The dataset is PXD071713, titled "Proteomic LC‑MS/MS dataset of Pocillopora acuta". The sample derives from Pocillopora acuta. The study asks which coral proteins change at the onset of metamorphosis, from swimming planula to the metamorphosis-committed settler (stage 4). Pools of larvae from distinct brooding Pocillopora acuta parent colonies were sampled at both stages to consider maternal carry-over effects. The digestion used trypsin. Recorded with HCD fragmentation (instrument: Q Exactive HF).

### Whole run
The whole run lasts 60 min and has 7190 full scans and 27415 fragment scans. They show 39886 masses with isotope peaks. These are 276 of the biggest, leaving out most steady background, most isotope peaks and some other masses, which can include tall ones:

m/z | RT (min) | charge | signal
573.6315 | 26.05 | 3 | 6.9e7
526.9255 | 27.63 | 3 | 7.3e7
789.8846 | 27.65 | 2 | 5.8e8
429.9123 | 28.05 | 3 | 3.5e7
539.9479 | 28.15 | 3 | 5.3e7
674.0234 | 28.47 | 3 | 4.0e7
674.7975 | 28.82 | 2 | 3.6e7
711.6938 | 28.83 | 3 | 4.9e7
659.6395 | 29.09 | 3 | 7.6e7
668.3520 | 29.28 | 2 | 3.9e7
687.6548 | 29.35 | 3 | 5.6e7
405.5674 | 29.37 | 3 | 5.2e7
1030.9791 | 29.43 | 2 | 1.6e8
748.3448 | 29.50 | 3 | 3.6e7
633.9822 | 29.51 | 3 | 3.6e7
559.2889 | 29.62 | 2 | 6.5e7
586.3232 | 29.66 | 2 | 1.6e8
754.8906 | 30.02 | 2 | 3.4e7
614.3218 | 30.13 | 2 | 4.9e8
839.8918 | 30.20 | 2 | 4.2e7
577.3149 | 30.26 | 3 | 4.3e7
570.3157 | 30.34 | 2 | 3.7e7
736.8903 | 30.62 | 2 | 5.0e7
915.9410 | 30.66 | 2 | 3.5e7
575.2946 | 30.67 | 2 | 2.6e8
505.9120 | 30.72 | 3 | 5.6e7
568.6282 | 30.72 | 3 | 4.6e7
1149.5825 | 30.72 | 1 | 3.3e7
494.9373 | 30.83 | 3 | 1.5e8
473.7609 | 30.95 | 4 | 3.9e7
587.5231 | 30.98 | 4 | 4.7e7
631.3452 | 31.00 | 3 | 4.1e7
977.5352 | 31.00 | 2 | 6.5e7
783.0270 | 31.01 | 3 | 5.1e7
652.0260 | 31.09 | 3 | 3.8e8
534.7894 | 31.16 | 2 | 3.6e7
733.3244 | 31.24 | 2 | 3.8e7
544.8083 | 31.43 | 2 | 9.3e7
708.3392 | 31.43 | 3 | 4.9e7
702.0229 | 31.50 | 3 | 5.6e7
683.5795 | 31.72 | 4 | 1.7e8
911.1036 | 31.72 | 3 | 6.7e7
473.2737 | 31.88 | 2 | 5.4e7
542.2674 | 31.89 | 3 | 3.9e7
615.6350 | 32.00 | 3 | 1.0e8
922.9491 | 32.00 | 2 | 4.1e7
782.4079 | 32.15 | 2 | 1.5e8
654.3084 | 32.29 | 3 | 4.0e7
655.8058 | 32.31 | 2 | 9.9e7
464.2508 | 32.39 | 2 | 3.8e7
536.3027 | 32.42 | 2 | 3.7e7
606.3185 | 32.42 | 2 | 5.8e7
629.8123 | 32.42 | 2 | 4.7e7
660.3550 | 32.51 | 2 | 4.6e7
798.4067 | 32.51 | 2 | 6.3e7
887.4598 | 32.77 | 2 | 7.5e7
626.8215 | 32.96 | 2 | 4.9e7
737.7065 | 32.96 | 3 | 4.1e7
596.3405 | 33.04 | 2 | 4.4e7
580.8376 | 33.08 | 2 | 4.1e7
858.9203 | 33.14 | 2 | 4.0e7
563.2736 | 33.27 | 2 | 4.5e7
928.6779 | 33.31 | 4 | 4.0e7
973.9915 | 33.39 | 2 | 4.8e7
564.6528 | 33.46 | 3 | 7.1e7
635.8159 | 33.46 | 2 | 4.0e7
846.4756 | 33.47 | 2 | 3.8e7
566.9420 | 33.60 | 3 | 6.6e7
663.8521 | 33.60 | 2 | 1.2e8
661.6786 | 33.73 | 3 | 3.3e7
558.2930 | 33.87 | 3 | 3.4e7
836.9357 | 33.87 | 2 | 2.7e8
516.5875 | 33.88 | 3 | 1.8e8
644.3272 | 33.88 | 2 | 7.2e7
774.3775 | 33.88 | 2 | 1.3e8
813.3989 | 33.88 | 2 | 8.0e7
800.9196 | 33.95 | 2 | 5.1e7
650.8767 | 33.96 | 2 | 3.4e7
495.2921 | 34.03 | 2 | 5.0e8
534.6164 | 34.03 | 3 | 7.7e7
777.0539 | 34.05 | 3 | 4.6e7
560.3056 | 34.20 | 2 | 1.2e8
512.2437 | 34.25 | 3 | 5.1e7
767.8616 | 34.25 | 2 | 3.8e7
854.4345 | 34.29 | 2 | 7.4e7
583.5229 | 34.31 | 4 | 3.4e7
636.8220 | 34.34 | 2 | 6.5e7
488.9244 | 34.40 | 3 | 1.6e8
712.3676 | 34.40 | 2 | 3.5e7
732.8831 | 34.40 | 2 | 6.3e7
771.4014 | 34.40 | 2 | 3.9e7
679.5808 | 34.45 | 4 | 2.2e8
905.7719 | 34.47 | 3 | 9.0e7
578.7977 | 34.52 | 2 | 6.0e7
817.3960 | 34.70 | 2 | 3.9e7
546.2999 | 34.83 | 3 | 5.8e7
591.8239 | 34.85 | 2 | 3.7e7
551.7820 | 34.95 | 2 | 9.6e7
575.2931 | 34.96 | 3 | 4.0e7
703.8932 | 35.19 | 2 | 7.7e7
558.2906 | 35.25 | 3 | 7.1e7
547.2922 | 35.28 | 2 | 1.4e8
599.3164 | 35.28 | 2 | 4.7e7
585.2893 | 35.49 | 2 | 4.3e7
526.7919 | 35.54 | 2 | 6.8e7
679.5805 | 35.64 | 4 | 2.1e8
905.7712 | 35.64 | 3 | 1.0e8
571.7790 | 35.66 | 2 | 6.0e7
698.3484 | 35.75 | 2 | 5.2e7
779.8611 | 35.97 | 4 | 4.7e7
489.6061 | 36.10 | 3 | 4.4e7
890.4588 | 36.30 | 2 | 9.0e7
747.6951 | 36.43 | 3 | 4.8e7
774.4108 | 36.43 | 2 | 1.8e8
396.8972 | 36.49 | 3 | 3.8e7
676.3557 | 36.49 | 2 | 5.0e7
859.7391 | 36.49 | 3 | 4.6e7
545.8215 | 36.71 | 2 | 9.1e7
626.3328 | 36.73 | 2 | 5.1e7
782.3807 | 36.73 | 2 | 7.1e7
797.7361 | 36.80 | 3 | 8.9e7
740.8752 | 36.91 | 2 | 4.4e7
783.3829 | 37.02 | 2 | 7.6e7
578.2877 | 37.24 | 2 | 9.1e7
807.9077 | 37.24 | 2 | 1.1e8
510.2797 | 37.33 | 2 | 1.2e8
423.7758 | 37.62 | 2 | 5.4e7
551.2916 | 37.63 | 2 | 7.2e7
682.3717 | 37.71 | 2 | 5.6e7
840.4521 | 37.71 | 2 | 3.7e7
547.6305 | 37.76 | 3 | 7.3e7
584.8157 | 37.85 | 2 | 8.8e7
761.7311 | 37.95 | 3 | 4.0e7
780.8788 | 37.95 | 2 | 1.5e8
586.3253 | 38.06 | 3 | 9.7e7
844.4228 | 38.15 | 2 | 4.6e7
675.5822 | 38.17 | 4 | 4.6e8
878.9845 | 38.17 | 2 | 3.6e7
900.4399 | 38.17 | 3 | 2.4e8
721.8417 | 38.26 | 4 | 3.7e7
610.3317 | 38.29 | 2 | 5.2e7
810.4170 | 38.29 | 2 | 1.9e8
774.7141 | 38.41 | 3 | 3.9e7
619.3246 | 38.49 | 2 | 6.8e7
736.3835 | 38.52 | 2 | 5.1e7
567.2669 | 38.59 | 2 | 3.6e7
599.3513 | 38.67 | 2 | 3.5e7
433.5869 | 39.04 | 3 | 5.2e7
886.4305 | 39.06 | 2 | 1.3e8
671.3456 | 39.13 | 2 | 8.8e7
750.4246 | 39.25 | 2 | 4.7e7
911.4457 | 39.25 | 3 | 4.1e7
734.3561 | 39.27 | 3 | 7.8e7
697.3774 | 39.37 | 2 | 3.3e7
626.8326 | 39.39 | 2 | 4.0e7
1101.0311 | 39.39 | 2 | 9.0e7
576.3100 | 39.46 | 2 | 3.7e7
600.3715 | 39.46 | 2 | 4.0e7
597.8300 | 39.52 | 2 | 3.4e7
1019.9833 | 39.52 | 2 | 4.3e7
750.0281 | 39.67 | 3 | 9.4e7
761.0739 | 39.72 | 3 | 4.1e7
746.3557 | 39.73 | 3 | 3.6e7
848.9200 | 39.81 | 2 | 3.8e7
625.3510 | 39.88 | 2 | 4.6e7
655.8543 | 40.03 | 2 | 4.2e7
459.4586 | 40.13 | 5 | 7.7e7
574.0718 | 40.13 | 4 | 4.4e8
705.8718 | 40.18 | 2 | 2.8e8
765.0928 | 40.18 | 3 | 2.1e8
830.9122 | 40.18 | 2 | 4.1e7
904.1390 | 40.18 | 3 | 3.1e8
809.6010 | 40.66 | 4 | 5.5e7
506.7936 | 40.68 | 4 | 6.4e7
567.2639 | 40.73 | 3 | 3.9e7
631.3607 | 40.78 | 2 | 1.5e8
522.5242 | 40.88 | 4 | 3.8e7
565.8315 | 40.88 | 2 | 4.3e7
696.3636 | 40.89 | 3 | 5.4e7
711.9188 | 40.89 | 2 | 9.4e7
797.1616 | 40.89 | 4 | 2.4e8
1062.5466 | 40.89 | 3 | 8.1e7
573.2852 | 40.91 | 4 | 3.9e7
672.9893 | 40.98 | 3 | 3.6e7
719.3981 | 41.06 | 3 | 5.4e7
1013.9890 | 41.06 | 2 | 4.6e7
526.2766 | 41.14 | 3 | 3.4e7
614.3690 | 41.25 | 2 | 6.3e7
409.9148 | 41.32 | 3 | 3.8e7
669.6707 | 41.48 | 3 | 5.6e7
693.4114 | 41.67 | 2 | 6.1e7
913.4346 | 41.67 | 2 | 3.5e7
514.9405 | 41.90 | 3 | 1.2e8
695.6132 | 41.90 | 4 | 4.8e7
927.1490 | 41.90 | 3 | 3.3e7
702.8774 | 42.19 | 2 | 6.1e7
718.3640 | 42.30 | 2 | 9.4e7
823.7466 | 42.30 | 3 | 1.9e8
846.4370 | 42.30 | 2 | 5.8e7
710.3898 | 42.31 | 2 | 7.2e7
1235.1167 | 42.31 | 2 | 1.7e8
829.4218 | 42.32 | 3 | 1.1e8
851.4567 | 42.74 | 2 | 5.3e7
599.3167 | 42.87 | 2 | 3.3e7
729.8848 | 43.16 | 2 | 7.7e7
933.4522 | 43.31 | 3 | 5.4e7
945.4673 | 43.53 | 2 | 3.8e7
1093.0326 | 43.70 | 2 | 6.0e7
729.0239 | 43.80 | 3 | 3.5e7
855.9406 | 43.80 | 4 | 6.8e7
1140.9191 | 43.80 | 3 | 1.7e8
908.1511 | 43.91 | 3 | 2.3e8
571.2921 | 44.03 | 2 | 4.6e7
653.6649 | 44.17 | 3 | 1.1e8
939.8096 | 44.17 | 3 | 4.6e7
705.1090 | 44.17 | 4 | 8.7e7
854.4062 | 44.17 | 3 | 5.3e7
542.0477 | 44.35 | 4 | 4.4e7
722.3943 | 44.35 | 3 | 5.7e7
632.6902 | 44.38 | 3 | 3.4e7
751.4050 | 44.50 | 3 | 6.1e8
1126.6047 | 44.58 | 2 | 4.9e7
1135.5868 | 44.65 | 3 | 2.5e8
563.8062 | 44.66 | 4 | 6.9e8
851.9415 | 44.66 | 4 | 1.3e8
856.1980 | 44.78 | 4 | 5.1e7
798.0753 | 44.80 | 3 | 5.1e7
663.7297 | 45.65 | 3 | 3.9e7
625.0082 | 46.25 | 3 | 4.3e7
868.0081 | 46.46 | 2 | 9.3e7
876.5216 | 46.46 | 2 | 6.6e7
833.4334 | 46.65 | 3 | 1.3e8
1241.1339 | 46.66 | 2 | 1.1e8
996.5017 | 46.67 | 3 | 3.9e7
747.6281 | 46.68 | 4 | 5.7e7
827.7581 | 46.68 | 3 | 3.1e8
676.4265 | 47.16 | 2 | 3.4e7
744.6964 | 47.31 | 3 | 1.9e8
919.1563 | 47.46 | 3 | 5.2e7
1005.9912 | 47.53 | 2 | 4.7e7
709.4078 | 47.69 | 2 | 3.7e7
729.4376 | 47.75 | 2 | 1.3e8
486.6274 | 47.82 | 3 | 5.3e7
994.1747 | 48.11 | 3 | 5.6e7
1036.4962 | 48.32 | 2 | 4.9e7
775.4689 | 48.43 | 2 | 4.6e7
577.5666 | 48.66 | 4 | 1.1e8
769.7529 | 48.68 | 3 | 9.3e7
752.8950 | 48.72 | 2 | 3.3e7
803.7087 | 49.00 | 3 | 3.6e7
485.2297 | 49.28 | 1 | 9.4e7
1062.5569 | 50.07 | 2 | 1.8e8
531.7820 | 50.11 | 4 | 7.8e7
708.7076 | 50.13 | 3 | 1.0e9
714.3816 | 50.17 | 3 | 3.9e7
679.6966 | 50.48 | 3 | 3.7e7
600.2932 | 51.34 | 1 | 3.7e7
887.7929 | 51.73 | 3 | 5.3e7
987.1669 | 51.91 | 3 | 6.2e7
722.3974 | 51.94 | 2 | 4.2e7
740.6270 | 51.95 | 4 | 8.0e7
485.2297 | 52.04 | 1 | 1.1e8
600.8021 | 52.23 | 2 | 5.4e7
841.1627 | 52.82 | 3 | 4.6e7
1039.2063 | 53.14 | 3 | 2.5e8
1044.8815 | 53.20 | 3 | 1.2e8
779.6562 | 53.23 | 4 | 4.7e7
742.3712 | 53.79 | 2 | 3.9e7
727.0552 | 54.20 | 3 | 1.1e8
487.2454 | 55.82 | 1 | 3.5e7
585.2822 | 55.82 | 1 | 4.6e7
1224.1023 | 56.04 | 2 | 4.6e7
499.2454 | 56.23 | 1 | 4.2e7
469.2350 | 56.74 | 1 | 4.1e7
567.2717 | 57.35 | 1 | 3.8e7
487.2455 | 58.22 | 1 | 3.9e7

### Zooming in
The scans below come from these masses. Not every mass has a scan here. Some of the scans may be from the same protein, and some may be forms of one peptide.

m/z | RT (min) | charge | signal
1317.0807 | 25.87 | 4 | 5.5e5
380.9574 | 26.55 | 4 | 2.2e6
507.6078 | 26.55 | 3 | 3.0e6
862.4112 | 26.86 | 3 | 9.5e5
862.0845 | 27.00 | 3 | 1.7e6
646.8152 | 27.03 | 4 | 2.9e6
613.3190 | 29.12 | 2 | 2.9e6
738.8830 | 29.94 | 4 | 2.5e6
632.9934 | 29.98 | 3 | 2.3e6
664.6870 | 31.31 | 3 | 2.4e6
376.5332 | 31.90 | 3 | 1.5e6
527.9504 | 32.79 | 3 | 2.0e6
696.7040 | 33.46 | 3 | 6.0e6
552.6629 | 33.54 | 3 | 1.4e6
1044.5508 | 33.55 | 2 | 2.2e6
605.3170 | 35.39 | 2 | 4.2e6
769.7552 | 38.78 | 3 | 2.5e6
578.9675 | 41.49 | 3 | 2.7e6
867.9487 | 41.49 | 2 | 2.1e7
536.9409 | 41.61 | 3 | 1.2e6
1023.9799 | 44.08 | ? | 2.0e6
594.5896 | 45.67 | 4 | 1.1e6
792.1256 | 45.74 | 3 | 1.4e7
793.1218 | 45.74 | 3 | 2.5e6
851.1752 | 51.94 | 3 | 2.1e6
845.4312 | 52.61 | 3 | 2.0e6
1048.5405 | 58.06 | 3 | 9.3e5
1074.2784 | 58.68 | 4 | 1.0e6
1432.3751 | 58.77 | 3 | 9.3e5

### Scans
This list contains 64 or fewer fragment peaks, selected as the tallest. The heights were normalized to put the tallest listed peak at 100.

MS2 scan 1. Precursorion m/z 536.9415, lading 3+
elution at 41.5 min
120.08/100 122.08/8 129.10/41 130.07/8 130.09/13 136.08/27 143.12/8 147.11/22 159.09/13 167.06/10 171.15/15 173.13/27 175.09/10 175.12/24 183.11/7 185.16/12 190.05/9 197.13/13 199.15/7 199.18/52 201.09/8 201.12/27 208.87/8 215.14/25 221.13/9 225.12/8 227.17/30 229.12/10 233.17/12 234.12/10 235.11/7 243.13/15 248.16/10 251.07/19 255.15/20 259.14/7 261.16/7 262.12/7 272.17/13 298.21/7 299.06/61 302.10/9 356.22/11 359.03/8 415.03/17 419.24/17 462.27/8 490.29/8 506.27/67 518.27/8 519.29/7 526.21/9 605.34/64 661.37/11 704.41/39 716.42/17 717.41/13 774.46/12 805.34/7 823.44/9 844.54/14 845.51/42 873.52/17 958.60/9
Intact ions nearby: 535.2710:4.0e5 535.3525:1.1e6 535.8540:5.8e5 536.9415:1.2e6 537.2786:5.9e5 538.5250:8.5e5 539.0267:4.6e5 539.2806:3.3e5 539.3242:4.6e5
Possible sequences:
1. EIADDFGGVVVSFPR isolated at M+1 [99%]
Source protein: K Homology domain-containing protein (PMEA_00017153, A0AAU9VSH4, Pocillopora meandrina)
Labelled peaks:
imm(F)	120.08
y4	506.27
y5	605.34
y6	704.41
a2	215.14
y1	175.12
y2-NH3	255.15
y3	419.24
b2	243.13
y2	272.17
b5-H2O	526.21
internal-ADD	302.10
b2-H2O	225.12
b8	805.34
internal-FGG	262.12
internal-VVV	298.21

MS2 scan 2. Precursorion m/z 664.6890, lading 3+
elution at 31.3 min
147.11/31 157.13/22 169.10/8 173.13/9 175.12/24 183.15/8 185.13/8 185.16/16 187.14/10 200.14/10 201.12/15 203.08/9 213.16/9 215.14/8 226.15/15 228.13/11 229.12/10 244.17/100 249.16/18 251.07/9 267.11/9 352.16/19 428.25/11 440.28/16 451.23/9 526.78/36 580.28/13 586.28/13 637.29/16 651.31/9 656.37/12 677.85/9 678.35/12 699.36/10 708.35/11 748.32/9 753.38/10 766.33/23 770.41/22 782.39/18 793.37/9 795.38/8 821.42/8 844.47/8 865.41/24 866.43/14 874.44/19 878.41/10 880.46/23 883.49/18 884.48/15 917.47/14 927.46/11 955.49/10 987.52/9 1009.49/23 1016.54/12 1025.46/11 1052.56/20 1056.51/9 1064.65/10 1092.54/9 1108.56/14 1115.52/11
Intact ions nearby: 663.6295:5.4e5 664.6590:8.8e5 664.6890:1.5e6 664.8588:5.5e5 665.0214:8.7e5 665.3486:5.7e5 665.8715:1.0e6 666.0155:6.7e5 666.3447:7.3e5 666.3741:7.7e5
Possible sequences:
1. AIKDLDNIVEGEVHVDPK isolated at M+1 [99%]
Source protein: K Homology domain-containing protein (PMEA_00017153, A0AAU9VSH4, Pocillopora meandrina)
Labelled peaks:
y2	244.17
y1	147.11
y9	1009.49
y8	880.46
b7	770.41
a2	157.13
b16 2+	874.44
internal-HVD	352.16
b8	883.49
y2-H2O	226.15
y10	1108.56
b6	656.37
b4	428.25
b7-NH3	753.38
internal-VHVD	451.23
b2	185.13

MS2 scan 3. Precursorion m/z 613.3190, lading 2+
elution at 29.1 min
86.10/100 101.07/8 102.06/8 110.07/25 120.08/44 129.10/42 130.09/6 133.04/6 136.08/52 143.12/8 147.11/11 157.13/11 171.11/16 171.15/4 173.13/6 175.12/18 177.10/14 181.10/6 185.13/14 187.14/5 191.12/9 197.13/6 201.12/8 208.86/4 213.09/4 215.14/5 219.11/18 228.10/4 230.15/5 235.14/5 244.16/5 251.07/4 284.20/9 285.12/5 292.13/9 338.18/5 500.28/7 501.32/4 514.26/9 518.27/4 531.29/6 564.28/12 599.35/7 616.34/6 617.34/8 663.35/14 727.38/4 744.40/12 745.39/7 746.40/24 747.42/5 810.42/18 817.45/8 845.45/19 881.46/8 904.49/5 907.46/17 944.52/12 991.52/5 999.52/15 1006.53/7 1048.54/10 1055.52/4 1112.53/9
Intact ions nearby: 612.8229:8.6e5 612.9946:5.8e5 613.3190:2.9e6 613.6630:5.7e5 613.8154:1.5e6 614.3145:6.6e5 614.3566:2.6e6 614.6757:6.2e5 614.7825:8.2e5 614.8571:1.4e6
Possible sequences:
1. IGSSAFVEM[Oxidation]IR [90%]
Source protein: Methyltransferase domain-containing protein (pdam_00009195, A0A3M6TTP5, Pocillopora damicornis)
Labelled peaks:
imm(L/I)	86.10
imm(F)	120.08
y6	810.42
y1	175.12
b2	171.11
y5	663.35
y4	564.28
y10-CH4SO	1048.54
y10	1112.53
y7-CH4SO	817.45
a2	143.12
imm(E)	102.06
y7	881.46
y4-CH4SO	500.28
y5-CH4SO	599.35
a3	230.15
y8-CH4SO	904.49
y9-CH4SO	991.52
y9	1055.52

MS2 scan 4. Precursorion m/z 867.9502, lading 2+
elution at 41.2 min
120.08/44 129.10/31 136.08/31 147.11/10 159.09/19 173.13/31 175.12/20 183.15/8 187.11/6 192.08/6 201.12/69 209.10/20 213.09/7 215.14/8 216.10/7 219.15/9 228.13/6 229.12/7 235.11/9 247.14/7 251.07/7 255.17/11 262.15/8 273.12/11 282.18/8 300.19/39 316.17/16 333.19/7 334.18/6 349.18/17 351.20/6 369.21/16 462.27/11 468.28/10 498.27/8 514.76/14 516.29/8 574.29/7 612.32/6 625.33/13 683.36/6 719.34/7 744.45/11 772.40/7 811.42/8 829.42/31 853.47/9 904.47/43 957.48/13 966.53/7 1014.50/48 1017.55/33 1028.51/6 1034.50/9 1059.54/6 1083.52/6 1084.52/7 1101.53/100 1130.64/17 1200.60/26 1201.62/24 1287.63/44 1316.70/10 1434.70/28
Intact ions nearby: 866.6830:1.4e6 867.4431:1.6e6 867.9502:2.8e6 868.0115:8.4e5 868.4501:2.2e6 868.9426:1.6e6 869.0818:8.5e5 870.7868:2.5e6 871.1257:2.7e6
Possible sequences:
1. SLVFSVSGQGFYLSSR isolated at M+1 [90%]
Source protein: Uncharacterized protein (pdam_00010055, A0A3M6TT20, Pocillopora damicornis)
Labelled peaks:
y10	1101.53
b2	201.12
y9	1014.50
y12	1287.63
imm(F)	120.08
b3	300.19
y7	829.42
imm(Y)	136.08
a2	173.13
y13	1434.70
y11	1200.60
y1	175.12
y3	349.18
internal-VFS-H2O	316.17
y8	957.48
y5	625.33
y4	462.27
internal-SGQ	273.12
internal-FS	235.11
internal-VF-CO	219.15
b5-H2O	516.29
b3-H2O	282.18
y2	262.15
y10-H2O iso1	1084.52
internal-VF	247.14
y6	772.40
internal-SV	187.11
internal-VFS	334.18
y10-H2O	1083.52

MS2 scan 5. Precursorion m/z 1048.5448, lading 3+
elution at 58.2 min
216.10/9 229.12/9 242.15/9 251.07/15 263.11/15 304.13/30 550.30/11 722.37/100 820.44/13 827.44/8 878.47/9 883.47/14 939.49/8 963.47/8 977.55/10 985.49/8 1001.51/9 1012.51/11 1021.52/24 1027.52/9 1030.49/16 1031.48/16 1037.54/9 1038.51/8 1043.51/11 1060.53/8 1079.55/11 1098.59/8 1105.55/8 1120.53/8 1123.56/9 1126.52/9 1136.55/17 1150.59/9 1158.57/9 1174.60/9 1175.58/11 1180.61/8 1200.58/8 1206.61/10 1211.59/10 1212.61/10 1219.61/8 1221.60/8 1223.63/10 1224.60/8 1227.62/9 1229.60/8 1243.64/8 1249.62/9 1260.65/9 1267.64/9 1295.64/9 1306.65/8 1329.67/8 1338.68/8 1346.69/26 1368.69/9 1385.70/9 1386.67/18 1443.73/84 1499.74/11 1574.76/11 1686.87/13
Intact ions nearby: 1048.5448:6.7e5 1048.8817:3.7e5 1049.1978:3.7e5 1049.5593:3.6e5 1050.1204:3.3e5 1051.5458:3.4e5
Possible sequences:
1. GGTLQEILALTGVSVEMPPLDSDSETITLR isolated at M+1 [85%]
Source protein: K Homology domain-containing protein (PMEA_00017153, A0AAU9VSH4, Pocillopora meandrina)
Labelled peaks:
y13 2+	722.37
y13	1443.73
y12	1346.69
y9	1021.52
y10	1136.55
b9	883.47
y14	1574.76
y11	1249.62
b3	216.10
y12-NH3	1329.67

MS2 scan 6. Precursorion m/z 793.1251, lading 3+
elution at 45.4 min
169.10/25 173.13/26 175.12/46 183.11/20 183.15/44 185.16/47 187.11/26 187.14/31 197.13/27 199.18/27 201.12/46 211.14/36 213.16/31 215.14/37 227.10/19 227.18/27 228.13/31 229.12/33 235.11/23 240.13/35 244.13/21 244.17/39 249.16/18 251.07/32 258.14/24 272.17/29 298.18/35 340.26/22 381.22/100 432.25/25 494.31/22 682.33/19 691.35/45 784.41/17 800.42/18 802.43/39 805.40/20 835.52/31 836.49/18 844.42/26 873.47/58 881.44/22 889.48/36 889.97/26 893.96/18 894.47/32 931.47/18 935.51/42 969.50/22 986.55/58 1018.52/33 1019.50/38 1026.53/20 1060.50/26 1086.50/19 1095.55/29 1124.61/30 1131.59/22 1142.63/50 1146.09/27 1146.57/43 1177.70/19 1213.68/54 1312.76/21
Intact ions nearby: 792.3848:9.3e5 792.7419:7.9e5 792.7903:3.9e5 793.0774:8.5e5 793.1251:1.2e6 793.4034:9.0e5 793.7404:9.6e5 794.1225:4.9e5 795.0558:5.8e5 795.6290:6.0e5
Possible sequences:
1. ITTIQNELANVTQIEVIIPHK isolated at M+3 [80%]
Source protein: K Homology domain-containing protein (PMEA_00017153, A0AAU9VSH4, Pocillopora meandrina), if the peptide is right
Labelled peaks:
y3	381.22
b2	215.14
b3-H2O	298.18
y7	835.52
a2	187.14
b2-H2O	197.13
y4	494.31
y10	1177.70
b7	800.42

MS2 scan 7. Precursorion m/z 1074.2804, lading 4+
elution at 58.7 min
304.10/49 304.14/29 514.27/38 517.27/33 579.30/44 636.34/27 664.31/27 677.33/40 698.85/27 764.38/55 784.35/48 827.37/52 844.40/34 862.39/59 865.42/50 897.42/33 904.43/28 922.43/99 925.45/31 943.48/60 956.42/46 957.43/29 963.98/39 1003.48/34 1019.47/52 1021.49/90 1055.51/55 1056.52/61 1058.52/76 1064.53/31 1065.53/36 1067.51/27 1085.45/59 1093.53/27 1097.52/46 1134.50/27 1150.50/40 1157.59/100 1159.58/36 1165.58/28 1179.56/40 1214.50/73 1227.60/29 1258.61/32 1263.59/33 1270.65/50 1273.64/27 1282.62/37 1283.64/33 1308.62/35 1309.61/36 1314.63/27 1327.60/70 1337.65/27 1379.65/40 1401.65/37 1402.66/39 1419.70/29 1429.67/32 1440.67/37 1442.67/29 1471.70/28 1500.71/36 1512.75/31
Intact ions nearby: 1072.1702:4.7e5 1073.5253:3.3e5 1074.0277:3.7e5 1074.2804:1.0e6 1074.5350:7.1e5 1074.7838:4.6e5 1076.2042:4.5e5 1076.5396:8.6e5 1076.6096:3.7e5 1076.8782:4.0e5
Possible sequences:
1. FPSLNTSDPVVISGLADNVEEAKDQLLLLEEEYM[Oxidation]QDVR isolated at M+1 [40%]
2. FPSLNTSDPVVISGLADNVEEAKDQ[Deamidated]LLLLEEEYM[Oxidation]QDVR [20%]
3. FPSLNTSDPVVISGLADN[Deamidated]VEEAKDQLLLLEEEYM[Oxidation]QDVR [20%]
Source protein: K Homology domain-containing protein (PMEA_00017153, A0AAU9VSH4, Pocillopora meandrina)
Labelled peaks, assuming the first:
b11	1157.59
b10	1058.52
y9	1214.50
y10	1327.60
y8	1085.45
b8	862.39
y6	827.37
b12	1270.65
y7	956.42
y9-CH4SO	1150.50
y11	1440.67
y34 3+	1283.64
y10-CH4SO	1263.59
y4	517.27
y5	664.31

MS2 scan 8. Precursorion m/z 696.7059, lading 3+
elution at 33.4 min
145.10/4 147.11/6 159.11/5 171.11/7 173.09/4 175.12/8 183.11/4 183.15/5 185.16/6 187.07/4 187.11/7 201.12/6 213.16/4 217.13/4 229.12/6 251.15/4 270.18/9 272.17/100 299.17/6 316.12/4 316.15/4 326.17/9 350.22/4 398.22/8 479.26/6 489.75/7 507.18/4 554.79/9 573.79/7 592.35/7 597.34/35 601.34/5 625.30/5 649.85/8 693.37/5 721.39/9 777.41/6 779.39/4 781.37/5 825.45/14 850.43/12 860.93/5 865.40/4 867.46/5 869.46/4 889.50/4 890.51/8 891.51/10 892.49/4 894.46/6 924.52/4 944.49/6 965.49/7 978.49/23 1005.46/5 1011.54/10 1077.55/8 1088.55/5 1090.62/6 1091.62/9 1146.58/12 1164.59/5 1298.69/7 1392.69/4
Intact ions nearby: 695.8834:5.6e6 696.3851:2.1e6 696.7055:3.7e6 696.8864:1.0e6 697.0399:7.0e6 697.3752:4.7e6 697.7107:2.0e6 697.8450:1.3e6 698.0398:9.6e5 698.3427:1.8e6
Possible sequences:
1. IVHELEEQVSVEVPIDPR [99%]
Source protein: K Homology domain-containing protein (PMEA_00017153, A0AAU9VSH4, Pocillopora meandrina)
Labelled peaks:
y2	272.17
y5	597.34
b8	978.49
y7	825.45
b7	850.43
b10-H2O	1146.58
y9	1011.54
b6	721.39
internal-EVP	326.17
b9	1077.55
y1	175.12
internal-VS	187.11
b5	592.35
b10-H2O 2+	573.79
b8 2+	489.75
internal-VE	229.12
a2	185.16
b4	479.26
internal-VE-CO	201.12
y5 2+	299.17
internal-VS-CO	159.11
b10	1164.59
y15-H2O 2+	860.93
internal-SVE	316.15
b3	350.22
b12	1392.69
b2	213.16

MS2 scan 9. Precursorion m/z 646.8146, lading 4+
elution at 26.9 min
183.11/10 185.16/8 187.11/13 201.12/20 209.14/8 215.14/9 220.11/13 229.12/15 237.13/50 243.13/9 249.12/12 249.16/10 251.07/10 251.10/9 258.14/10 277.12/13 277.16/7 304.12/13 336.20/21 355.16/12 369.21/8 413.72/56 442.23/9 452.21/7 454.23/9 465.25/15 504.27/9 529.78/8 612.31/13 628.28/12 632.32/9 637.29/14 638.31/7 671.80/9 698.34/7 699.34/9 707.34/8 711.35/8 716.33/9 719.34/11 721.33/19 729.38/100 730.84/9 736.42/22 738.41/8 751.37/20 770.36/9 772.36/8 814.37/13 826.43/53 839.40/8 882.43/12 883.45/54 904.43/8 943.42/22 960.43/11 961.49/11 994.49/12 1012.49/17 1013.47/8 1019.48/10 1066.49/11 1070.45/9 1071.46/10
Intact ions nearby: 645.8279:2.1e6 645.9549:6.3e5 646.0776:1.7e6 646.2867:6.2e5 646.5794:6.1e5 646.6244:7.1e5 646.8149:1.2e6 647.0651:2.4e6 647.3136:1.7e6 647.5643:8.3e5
Possible sequences:
1. VHVEFSDEKDSVSLEGPPQEVEK [99%]
Source protein: K Homology domain-containing protein (PMEA_00017153, A0AAU9VSH4, Pocillopora meandrina)
Labelled peaks:
y6	729.38
y7 2+	413.72
y8	883.45
y7	826.43
b2	237.13
b8	943.42
b3	336.20
internal-SL	201.12
b13-H2O 2+	721.33
y9	1012.49
b4	465.25
internal-VE	229.12
b11 2+	637.29
internal-EF	277.12
b7	814.37
b5	612.31
internal-SV	187.11
b11-H2O 2+	628.28
internal-EF-CO	249.12
internal-PQE	355.16
y9-H2O	994.49
internal-SL-H2O	183.11
y2-H2O	258.14
y5	632.32
internal-PQEV	454.23
y8 2+	442.23
internal-LE-CO	215.14
b6	699.34
y4	504.27
internal-LE	243.13
a2	209.14
y19 3+	707.34
internal-PPQE	452.21

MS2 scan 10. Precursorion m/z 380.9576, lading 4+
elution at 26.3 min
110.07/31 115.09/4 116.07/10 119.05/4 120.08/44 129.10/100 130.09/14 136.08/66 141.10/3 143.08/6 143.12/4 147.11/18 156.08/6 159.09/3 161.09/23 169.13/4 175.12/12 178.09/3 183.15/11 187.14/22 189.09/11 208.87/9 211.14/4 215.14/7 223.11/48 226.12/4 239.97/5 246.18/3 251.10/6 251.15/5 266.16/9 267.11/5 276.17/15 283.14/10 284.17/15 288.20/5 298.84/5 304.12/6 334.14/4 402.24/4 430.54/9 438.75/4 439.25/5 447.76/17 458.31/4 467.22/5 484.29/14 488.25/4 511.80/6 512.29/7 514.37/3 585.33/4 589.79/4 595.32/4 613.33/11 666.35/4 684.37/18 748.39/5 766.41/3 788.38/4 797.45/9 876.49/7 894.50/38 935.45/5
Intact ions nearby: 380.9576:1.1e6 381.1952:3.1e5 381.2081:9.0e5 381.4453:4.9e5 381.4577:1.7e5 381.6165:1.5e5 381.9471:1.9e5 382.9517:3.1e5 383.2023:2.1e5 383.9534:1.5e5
Possible sequences:
1. TSYFKPLAESLHK [99%]
Source protein: Methyltransferase domain-containing protein (pdam_00009195, A0A3M6TTP5, Pocillopora damicornis)
Labelled peaks:
y1-H2O	129.10
imm(Y)	136.08
internal-SY-CO	223.11
imm(F)	120.08
y8	894.50
imm(H)	110.07
a2	161.09
y1	147.11
y6	684.37
y8 2+	447.76
y2	284.17
internal-FK	276.17
y4	484.29
y1-NH3	130.09
internal-PL-CO	183.15
y5	613.33
b2	189.09
y2-H2O	266.16
y7	797.45
y8-H2O	876.49
y9 2+	511.80
internal-SY	251.10
y8-NH3 2+	439.25
internal-LH	251.15
y8 3+	298.84
internal-ESLH	467.22
b3-H2O	334.14
y10 2+	585.33
internal-PL	211.14
y5-H2O	595.32
y8-H2O 2+	438.75
y6-H2O	666.35

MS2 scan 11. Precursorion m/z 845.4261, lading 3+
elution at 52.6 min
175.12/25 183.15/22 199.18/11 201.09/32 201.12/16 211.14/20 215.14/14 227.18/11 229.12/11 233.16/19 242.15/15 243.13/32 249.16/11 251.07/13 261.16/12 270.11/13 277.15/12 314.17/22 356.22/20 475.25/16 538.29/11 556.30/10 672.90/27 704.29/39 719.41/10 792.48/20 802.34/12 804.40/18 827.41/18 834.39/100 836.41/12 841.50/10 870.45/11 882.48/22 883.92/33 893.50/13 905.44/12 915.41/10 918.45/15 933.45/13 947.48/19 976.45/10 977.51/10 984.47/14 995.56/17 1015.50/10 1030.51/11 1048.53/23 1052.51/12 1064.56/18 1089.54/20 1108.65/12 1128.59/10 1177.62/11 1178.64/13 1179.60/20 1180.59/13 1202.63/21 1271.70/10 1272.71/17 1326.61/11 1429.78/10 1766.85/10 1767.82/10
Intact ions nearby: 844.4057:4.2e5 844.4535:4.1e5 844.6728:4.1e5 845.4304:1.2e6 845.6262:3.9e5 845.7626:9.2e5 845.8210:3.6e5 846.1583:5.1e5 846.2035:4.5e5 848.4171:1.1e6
Possible sequences: no reliable match

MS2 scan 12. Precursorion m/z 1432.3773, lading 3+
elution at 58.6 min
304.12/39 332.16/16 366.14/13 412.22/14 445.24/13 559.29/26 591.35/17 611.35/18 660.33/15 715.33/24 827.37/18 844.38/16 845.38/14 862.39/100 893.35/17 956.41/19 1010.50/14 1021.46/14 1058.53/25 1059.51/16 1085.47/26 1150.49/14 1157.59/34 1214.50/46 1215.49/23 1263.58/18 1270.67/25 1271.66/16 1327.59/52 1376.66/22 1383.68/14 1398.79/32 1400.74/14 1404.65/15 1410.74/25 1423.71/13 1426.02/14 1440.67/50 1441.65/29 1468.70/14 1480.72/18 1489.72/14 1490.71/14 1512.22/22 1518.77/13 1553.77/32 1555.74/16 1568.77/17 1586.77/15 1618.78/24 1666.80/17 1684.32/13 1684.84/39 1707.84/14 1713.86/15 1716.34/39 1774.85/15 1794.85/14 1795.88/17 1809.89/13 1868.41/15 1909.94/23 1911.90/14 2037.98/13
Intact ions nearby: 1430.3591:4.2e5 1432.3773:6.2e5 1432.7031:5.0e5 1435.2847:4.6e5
Possible sequences:
1. FPSLNTSDPVVISGLADNVEEAKDQLLLLEEEYM[Oxidation]QDVR isolated at M+2 [98%]
Source protein: K Homology domain-containing protein (PMEA_00017153, A0AAU9VSH4, Pocillopora meandrina)
Labelled peaks:
b8	862.39
y10	1327.59
y11	1440.67
y9	1214.50
y30 2+	1716.34
b11	1157.59
y12	1553.77
y8	1085.47
b5	559.29
b12	1270.67
b10	1058.53
y15	1909.94
y26 2+	1512.22
y11-CH4SO	1376.66
y7	956.41
y6	827.37
y27 2+	1568.77
b8-H2O	844.38
b3	332.16
b6	660.33
b17	1713.86
b8-NH3	845.38
y25 2+	1468.70
parent-NH3 3+	1426.02
y8-CH4SO	1021.46
internal-PSLN	412.22
y16-H2O 2+	1010.50
y23 2+	1383.68
y30-NH3 2+	1707.84
y16	2037.98
b18-H2O	1809.89
b4	445.24

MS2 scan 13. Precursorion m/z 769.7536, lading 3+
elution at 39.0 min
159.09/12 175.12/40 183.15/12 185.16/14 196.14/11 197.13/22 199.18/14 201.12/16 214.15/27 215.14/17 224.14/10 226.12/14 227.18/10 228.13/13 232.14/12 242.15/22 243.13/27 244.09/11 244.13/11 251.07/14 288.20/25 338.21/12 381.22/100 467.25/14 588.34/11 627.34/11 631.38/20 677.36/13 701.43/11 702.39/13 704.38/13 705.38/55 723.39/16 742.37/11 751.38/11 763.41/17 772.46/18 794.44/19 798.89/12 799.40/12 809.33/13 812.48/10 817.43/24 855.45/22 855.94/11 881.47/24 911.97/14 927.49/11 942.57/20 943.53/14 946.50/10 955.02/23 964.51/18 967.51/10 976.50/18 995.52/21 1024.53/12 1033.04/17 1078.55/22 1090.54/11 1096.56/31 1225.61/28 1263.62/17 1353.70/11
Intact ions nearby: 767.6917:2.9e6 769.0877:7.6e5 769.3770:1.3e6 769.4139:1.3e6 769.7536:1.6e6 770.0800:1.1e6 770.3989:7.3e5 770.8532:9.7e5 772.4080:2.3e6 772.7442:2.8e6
Possible sequences:
1. QLLELLNEKETNSYTLEIR isolated at M+1 [90%]
Source protein: K Homology domain-containing protein (PMEA_00017153, A0AAU9VSH4, Pocillopora meandrina)
Labelled peaks:
y1	175.12
y9	1096.56
y10	1225.61
a2	214.15
internal-LE	243.13
y2	288.20
y7	881.47
y9-H2O	1078.55
internal-TL-H2O	197.13
b2	242.15
y8	995.52
y5	631.38
y6	794.44
y16 2+	976.50
internal-TL	215.14
y17 2+	1033.04
parent-H2O 3+	763.41
b4-NH3	467.25
internal-LL-CO	199.18
y15 2+	911.97
internal-LN	228.13
y11 2+	677.36
b12-H2O 2+	704.38
b3-NH3	338.21
y13 2+	798.89
y17-NH3 2+	1024.53
internal-NE	244.09
y11	1353.70
internal-LL	227.18
b2-H2O	224.14
y16-H2O 2+	967.51

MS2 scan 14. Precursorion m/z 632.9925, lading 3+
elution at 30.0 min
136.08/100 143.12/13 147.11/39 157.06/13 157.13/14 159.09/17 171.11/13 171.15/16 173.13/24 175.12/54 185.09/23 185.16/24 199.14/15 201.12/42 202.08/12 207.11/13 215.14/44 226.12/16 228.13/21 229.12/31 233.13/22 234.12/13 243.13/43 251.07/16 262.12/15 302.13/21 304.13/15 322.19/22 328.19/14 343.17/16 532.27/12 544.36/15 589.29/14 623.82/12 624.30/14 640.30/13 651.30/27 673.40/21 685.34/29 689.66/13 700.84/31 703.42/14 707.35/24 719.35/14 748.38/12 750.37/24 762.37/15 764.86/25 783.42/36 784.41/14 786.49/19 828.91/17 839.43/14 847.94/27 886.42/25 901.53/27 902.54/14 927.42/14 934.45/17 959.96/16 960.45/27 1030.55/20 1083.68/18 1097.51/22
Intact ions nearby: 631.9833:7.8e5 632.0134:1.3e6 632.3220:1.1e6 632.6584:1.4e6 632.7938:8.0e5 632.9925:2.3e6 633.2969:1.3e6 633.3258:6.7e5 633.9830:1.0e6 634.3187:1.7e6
Possible sequences:
1. TTEPVRDLPENIDELR [75%]
2. PYKQWYEDLEQIKR isolated at M+1 [10%]
Another sequence also explains some of the peaks.
Source protein: SURF1-like protein (pdam_00010096, A0A3M6V2K4, Pocillopora damicornis), if the peptide is right
Labelled peaks, assuming the first:
y1	175.12
y13 2+	783.42
y14 2+	847.94
b2-H2O	185.09
y14-NH3 2+	839.43
y4	532.27
Apparently also in the isolation window: SDVVVVGFYADKESDAAK [z=3] - y1 147.11, b3 302.13, y7 748.38, y9 934.45, y10 1097.51

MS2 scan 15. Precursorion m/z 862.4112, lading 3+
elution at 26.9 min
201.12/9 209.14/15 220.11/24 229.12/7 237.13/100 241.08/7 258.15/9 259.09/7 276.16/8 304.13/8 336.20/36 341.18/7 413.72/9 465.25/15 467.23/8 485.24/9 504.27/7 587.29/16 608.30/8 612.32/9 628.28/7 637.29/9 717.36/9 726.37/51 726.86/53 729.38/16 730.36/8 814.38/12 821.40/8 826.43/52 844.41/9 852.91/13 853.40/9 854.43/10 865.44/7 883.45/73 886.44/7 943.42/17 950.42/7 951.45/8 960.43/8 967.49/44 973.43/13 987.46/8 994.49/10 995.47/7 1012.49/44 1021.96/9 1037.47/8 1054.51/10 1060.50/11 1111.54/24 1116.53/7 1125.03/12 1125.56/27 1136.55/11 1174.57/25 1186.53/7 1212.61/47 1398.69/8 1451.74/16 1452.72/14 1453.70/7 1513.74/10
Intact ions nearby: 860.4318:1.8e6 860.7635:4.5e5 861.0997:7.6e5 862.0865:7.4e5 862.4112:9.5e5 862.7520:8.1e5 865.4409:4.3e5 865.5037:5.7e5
Possible sequences:
1. VHVEFSDEKDSVSLEGPPQEVEK isolated at M+1 [90%]
Source protein: K Homology domain-containing protein (PMEA_00017153, A0AAU9VSH4, Pocillopora meandrina)
Labelled peaks:
b2	237.13
y8	883.45
y7	826.43
y11	1212.61
y9	1012.49
b3	336.20
y21 2+	1174.57
b8	943.42
y6	729.38
b4	465.25
a2	209.14
b7	814.38
y20 2+	1125.03
y19 2+	1060.50
y14	1513.74
y9-H2O	994.49
b5	612.32
y2-H2O	258.15
internal-SL	201.12
b11 2+	637.29
y7 2+	413.72
y2	276.16
y13	1398.69
y4	504.27
y20-NH3 2+	1116.53
b10	1186.53
internal-VE	229.12
b11-H2O 2+	628.28
y8-H2O	865.44
y9-NH3	995.47

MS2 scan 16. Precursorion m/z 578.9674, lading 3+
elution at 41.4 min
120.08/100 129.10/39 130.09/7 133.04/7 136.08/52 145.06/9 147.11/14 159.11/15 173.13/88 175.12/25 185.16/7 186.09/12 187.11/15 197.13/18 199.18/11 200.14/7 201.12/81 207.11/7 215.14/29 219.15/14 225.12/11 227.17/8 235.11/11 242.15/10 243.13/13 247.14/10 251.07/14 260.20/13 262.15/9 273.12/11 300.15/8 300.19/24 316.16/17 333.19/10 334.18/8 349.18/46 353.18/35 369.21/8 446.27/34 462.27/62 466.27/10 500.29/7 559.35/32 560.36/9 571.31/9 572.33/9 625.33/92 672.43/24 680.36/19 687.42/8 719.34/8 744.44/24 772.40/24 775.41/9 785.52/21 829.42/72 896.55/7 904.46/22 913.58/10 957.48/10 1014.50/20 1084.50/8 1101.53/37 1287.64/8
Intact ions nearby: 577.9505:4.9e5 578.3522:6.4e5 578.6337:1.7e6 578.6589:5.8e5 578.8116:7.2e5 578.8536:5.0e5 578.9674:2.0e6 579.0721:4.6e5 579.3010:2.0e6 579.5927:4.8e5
Possible sequences:
1. SGQFNALIC[Carbamidomethyl]GGALITGR [95%]
Source protein: a variant or close relative of Methyltransferase domain-containing protein (pdam_00009195, A0A3M6TTP5, Pocillopora damicornis)
Labelled peaks:
imm(F)	120.08
y4	446.27
y5	559.35
y1	175.12
y8	744.44
y9	904.46
y3-NH3	316.16
internal-GGA	186.09
b3	273.12
y3	333.19
internal-GAL	242.15
b2	145.06
y7	687.42
imm(C(cam))	133.04
Apparently also in the isolation window: SLVFSVSGQGFYLSSR [z=3] - b2 201.12, y2 262.15, b3 300.19, y3 349.18, y4 462.27, y5 625.33, y6 772.40, y7 829.42, y8 957.48, y9 1014.50, y10 1101.53, y12 1287.64

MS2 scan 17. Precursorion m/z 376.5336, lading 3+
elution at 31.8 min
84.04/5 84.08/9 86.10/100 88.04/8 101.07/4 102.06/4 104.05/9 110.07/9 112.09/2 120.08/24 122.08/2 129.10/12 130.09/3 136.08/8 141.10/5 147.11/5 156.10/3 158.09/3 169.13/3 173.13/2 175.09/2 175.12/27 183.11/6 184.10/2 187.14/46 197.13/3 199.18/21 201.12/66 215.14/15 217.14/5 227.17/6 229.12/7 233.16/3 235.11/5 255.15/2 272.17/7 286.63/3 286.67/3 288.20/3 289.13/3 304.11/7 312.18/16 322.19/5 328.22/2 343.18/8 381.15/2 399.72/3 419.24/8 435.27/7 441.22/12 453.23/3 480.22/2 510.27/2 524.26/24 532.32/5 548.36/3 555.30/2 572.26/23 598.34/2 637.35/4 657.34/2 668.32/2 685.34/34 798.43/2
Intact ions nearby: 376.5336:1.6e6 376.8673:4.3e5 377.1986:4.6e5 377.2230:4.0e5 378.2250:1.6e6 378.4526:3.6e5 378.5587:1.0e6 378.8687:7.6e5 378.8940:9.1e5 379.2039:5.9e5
Possible sequences:
1. DLTLLMEHR [99%]
Source protein: P-type Cu(+) transporter (pdam_00005527, A0A3M6TAB1, Pocillopora damicornis)
Labelled peaks:
imm(L/I)	86.10
a2	201.12
internal-LT-CO	187.14
y5	685.34
y1	175.12
y4	572.26
internal-LL-CO	199.18
y2	312.18
internal-LT	215.14
y3	441.22
imm(M)	104.05
imm(H)	110.07
a1	88.04
y5 2+	343.18
b2	229.12
internal-LL	227.17
imm(E-H2O)	84.04
imm(E)	102.06
y6 2+	399.72
y1-NH3	158.09
y4 2+	286.63
internal-LT-H2O	197.13
y6	798.43
y5-NH3	668.32
internal-LTL	328.22
imm(R-NH3)	112.09

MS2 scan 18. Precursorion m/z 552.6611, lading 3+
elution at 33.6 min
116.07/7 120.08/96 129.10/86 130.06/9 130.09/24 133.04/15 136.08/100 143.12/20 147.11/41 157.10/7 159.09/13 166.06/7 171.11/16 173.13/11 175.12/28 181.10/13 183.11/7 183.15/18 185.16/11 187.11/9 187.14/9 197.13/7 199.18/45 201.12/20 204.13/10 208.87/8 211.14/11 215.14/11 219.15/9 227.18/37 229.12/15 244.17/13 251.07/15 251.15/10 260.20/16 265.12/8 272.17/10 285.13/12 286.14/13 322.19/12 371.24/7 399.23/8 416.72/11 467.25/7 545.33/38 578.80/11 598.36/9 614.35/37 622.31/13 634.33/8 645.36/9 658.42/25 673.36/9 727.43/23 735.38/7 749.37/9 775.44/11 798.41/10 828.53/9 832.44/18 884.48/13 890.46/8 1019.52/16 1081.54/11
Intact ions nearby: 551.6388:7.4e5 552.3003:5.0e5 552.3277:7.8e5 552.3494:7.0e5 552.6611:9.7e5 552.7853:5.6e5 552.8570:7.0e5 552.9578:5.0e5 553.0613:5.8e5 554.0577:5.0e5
Possible sequences:
1. IKIDAGAGTGLVGIELK isolated at M+1 [85%]
Source protein: a variant or close relative of Methyltransferase domain-containing protein (pdam_00009195, A0A3M6TTP5, Pocillopora damicornis)
Labelled peaks:
y1-H2O	129.10
y1	147.11
y6	658.42
y1-NH3	130.09
y2	260.20
b10	884.48
b6	598.36
y8	828.53

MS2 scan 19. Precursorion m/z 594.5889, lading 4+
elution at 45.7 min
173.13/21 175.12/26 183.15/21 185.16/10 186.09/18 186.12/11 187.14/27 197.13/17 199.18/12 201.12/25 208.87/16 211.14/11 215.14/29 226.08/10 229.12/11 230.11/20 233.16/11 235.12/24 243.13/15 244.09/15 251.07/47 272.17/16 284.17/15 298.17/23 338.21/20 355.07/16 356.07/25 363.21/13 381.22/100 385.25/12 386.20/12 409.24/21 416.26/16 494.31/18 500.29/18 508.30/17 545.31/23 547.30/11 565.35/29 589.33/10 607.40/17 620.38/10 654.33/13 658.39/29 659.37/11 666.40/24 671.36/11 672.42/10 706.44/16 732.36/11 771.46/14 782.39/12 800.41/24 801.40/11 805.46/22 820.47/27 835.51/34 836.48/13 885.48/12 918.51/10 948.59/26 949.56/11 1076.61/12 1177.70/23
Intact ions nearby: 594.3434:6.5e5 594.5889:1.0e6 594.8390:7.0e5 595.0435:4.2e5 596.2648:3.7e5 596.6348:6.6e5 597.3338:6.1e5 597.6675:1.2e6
Possible sequences:
1. ITTIQNELANVTQIEVIIPHK isolated at M+1 [75%]
2. ITTIQN[Deamidated]ELANVTQIEVIIPHK [10%]
Deamidation and a 13C precursor both add about 1 Da.
Source protein: K Homology domain-containing protein (PMEA_00017153, A0AAU9VSH4, Pocillopora meandrina)
Labelled peaks, assuming the first:
y3	381.22
y7	835.51
b2	215.14
a2	187.14
y8	948.59
b7	800.41
y10	1177.70
b3-H2O	298.17
y7-H2O 2+	409.24
y4	494.31
y5	607.40
b2-H2O	197.13
y2	284.17
y3-H2O	363.21
internal-ANVT	386.20

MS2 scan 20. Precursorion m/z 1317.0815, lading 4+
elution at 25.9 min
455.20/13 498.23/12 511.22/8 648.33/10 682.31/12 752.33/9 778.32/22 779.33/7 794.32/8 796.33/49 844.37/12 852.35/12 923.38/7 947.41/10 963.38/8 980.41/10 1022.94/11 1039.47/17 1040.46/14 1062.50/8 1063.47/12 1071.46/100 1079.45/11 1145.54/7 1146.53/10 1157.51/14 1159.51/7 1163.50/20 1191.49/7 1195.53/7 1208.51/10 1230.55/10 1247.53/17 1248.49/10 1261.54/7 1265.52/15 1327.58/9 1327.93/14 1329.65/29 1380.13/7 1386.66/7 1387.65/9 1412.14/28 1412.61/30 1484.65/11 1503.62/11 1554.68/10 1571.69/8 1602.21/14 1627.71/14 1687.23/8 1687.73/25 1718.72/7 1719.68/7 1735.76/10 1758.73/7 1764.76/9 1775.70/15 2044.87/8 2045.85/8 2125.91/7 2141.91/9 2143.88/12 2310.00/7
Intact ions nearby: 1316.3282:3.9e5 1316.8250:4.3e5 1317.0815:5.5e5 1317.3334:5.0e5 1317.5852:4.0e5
Possible sequences: unassigned

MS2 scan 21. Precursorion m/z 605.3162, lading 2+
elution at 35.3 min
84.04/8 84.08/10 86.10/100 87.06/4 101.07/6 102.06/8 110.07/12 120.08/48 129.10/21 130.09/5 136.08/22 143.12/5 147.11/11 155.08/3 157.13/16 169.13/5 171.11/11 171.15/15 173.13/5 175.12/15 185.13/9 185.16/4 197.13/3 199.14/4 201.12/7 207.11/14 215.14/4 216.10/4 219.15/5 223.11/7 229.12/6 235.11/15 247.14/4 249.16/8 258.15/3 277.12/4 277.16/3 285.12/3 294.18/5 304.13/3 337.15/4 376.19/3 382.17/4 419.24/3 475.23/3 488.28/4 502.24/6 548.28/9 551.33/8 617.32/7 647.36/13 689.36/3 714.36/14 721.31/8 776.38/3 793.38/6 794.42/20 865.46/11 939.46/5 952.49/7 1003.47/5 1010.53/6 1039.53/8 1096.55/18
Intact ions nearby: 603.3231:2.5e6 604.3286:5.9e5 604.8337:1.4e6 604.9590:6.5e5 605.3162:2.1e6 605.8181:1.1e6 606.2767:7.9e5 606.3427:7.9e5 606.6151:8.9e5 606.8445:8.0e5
Compared with scan 3, this peptide measures about 16.01 Da lighter. Shared peaks include that scan's b2 and y1. Shifted by that mass: scan 3's y4 to 548.28, y5 to 647.36, y6 to 794.42, y7 to 865.46, y9 to 1039.53.
Possible sequences:
1. IGSSAFVEMIR [99%]
Source protein: Methyltransferase domain-containing protein (pdam_00009195, A0A3M6TTP5, Pocillopora damicornis)
Labelled peaks:
imm(L/I)	86.10
imm(F)	120.08
y6	794.42
y10	1096.55
y1	175.12
y5	647.36
b2	171.11
y7	865.46
y4	548.28
imm(E-H2O)	84.04
imm(E)	102.06
y9	1039.53
y8	952.49
internal-VE-CO	201.12
internal-VE	229.12
a2	143.12
internal-FV-CO	219.15
internal-FV	247.14
y3	419.24
b3	258.15
internal-FVE	376.19

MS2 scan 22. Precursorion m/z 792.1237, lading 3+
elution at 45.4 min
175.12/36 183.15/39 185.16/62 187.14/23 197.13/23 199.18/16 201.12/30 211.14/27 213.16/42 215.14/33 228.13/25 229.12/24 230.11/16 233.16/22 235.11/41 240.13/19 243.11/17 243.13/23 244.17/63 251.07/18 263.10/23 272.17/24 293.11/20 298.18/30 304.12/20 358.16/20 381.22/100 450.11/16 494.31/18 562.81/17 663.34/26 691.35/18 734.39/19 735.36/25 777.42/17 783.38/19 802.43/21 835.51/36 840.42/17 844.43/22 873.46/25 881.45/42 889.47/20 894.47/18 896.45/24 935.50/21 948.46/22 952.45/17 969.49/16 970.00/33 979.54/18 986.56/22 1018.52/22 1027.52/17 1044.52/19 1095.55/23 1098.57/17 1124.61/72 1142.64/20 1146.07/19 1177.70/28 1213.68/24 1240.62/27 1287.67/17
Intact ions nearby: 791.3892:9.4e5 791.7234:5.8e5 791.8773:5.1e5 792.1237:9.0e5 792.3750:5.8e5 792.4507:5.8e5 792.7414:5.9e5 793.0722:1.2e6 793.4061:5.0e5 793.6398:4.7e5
Possible sequences:
1. ITTIQNELANVTQIEVIIPHK [70%]
Source protein: K Homology domain-containing protein (PMEA_00017153, A0AAU9VSH4, Pocillopora meandrina), if the peptide is right
Labelled peaks:
y3	381.22
y7	835.51
b2	215.14
b3-H2O	298.18
y10	1177.70
a2	187.14
b2-H2O	197.13
b7-NH3	783.38
y4	494.31
b10	1098.57

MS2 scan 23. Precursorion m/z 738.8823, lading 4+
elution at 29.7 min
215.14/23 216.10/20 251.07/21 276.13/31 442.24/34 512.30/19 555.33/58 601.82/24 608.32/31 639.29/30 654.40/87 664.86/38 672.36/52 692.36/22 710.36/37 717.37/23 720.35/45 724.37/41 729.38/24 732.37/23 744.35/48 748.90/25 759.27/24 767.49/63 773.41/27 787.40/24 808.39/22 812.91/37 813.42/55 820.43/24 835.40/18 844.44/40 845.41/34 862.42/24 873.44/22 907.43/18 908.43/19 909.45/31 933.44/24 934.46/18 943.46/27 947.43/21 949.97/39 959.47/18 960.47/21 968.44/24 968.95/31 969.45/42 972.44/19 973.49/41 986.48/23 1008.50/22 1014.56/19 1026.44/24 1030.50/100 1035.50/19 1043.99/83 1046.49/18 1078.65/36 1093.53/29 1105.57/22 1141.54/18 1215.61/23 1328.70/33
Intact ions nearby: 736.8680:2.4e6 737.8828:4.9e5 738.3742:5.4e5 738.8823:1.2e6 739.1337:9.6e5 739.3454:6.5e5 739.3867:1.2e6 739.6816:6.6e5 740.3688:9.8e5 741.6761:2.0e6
Possible sequences:
1. IREETDTKIELPAEGSDSDVIVITGHK [99%]
Source protein: K Homology domain-containing protein (PMEA_00017153, A0AAU9VSH4, Pocillopora meandrina)
Labelled peaks:
y6	654.40
b19 2+	1043.99
y7	767.49
y5	555.33
b14 2+	813.42
b6	744.35
y14-NH3 2+	720.35
b8	973.49
b11 2+	664.86
y16 2+	812.91
y4	442.24
b7	845.41
b11	1328.70
b10 2+	608.32
b20 2+	1093.53
b13 2+	748.90
internal-IT	215.14
b10	1215.61
b18 2+	986.48
b17-NH3 2+	934.46
b21-NH3 2+	1141.54

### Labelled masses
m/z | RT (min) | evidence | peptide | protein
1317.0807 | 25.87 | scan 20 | unknown | -
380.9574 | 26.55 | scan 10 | TSYFKPLAESLHK | Methyltransferase domain-containing protein (A0A3M6TTP5)
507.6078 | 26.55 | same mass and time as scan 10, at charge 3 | TSYFKPLAESLHK | Methyltransferase domain-containing protein (A0A3M6TTP5)
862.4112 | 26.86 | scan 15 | VHVEFSDEKDSVSLEGPPQEVEK isolated at M+1 | K Homology domain-containing protein (A0AAU9VSH4)
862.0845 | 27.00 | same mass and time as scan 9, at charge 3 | VHVEFSDEKDSVSLEGPPQEVEK | K Homology domain-containing protein (A0AAU9VSH4)
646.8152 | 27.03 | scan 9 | VHVEFSDEKDSVSLEGPPQEVEK | K Homology domain-containing protein (A0AAU9VSH4)
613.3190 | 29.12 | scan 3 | IGSSAFVEM[Oxidation]IR | Methyltransferase domain-containing protein (A0A3M6TTP5)
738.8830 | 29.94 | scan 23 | IREETDTKIELPAEGSDSDVIVITGHK | K Homology domain-containing protein (A0AAU9VSH4)
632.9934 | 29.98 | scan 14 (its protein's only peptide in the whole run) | TTEPVRDLPENIDELR (uncertain) | SURF1-like protein (A0A3M6V2K4), if the peptide is right (rests on one peptide)
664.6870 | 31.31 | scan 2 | AIKDLDNIVEGEVHVDPK isolated at M+1 | K Homology domain-containing protein (A0AAU9VSH4)
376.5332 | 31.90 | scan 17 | DLTLLMEHR | P-type Cu(+) transporter (A0A3M6TAB1)
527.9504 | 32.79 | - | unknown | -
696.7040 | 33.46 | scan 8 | IVHELEEQVSVEVPIDPR | K Homology domain-containing protein (A0AAU9VSH4)
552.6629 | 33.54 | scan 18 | IKIDAGAGTGLVGIELK isolated at M+1 | a variant or close relative of Methyltransferase domain-containing protein (A0A3M6TTP5)
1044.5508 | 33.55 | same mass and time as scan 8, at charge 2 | IVHELEEQVSVEVPIDPR | K Homology domain-containing protein (A0AAU9VSH4)
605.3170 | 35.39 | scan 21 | IGSSAFVEMIR | Methyltransferase domain-containing protein (A0A3M6TTP5)
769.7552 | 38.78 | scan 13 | QLLELLNEKETNSYTLEIR isolated at M+1 | K Homology domain-containing protein (A0AAU9VSH4)
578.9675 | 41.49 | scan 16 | SGQFNALIC[Carbamidomethyl]GGALITGR | a variant or close relative of Methyltransferase domain-containing protein (A0A3M6TTP5)
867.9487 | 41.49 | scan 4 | SLVFSVSGQGFYLSSR isolated at M+1 | Uncharacterized protein (A0A3M6TT20)
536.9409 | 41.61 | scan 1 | EIADDFGGVVVSFPR isolated at M+1 | K Homology domain-containing protein (A0AAU9VSH4)
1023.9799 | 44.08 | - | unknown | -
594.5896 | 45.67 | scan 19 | ITTIQNELANVTQIEVIIPHK isolated at M+1 (uncertain) | K Homology domain-containing protein (A0AAU9VSH4)
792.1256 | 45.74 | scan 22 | ITTIQNELANVTQIEVIIPHK (uncertain) | K Homology domain-containing protein (A0AAU9VSH4), if the peptide is right
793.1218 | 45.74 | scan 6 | ITTIQNELANVTQIEVIIPHK isolated at M+3 (uncertain) | K Homology domain-containing protein (A0AAU9VSH4), if the peptide is right
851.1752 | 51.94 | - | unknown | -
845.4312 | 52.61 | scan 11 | unknown | -
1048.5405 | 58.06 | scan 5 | GGTLQEILALTGVSVEMPPLDSDSETITLR isolated at M+1 | K Homology domain-containing protein (A0AAU9VSH4)
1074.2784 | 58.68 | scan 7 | FPSLNTSDPVVISGLADNVEEAKDQLLLLEEEYM[Oxidation]QDVR isolated at M+1 (modification uncertain) | K Homology domain-containing protein (A0AAU9VSH4)
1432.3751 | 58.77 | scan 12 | FPSLNTSDPVVISGLADNVEEAKDQLLLLEEEYM[Oxidation]QDVR isolated at M+2 | K Homology domain-containing protein (A0AAU9VSH4)

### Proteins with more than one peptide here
- Scans 1, 2, 5, 7, 8, 9, 12, 13, 15, 19 and 23: 9 peptides of K Homology domain-containing protein (PMEA_00017153, A0AAU9VSH4, Pocillopora meandrina). These scans cover residues 326-355, 408-430, 618-644, 654-674, 726-744, 804-821, 836-850, 1129-1146 and 1172-1209 of its 1297 residues. Scans 6 and 22 may belong here too.
- Scans 3, 10, 16, 18 and 21: 4 peptides of Methyltransferase domain-containing protein (pdam_00009195, A0A3M6TTP5, Pocillopora damicornis) or of its close relatives.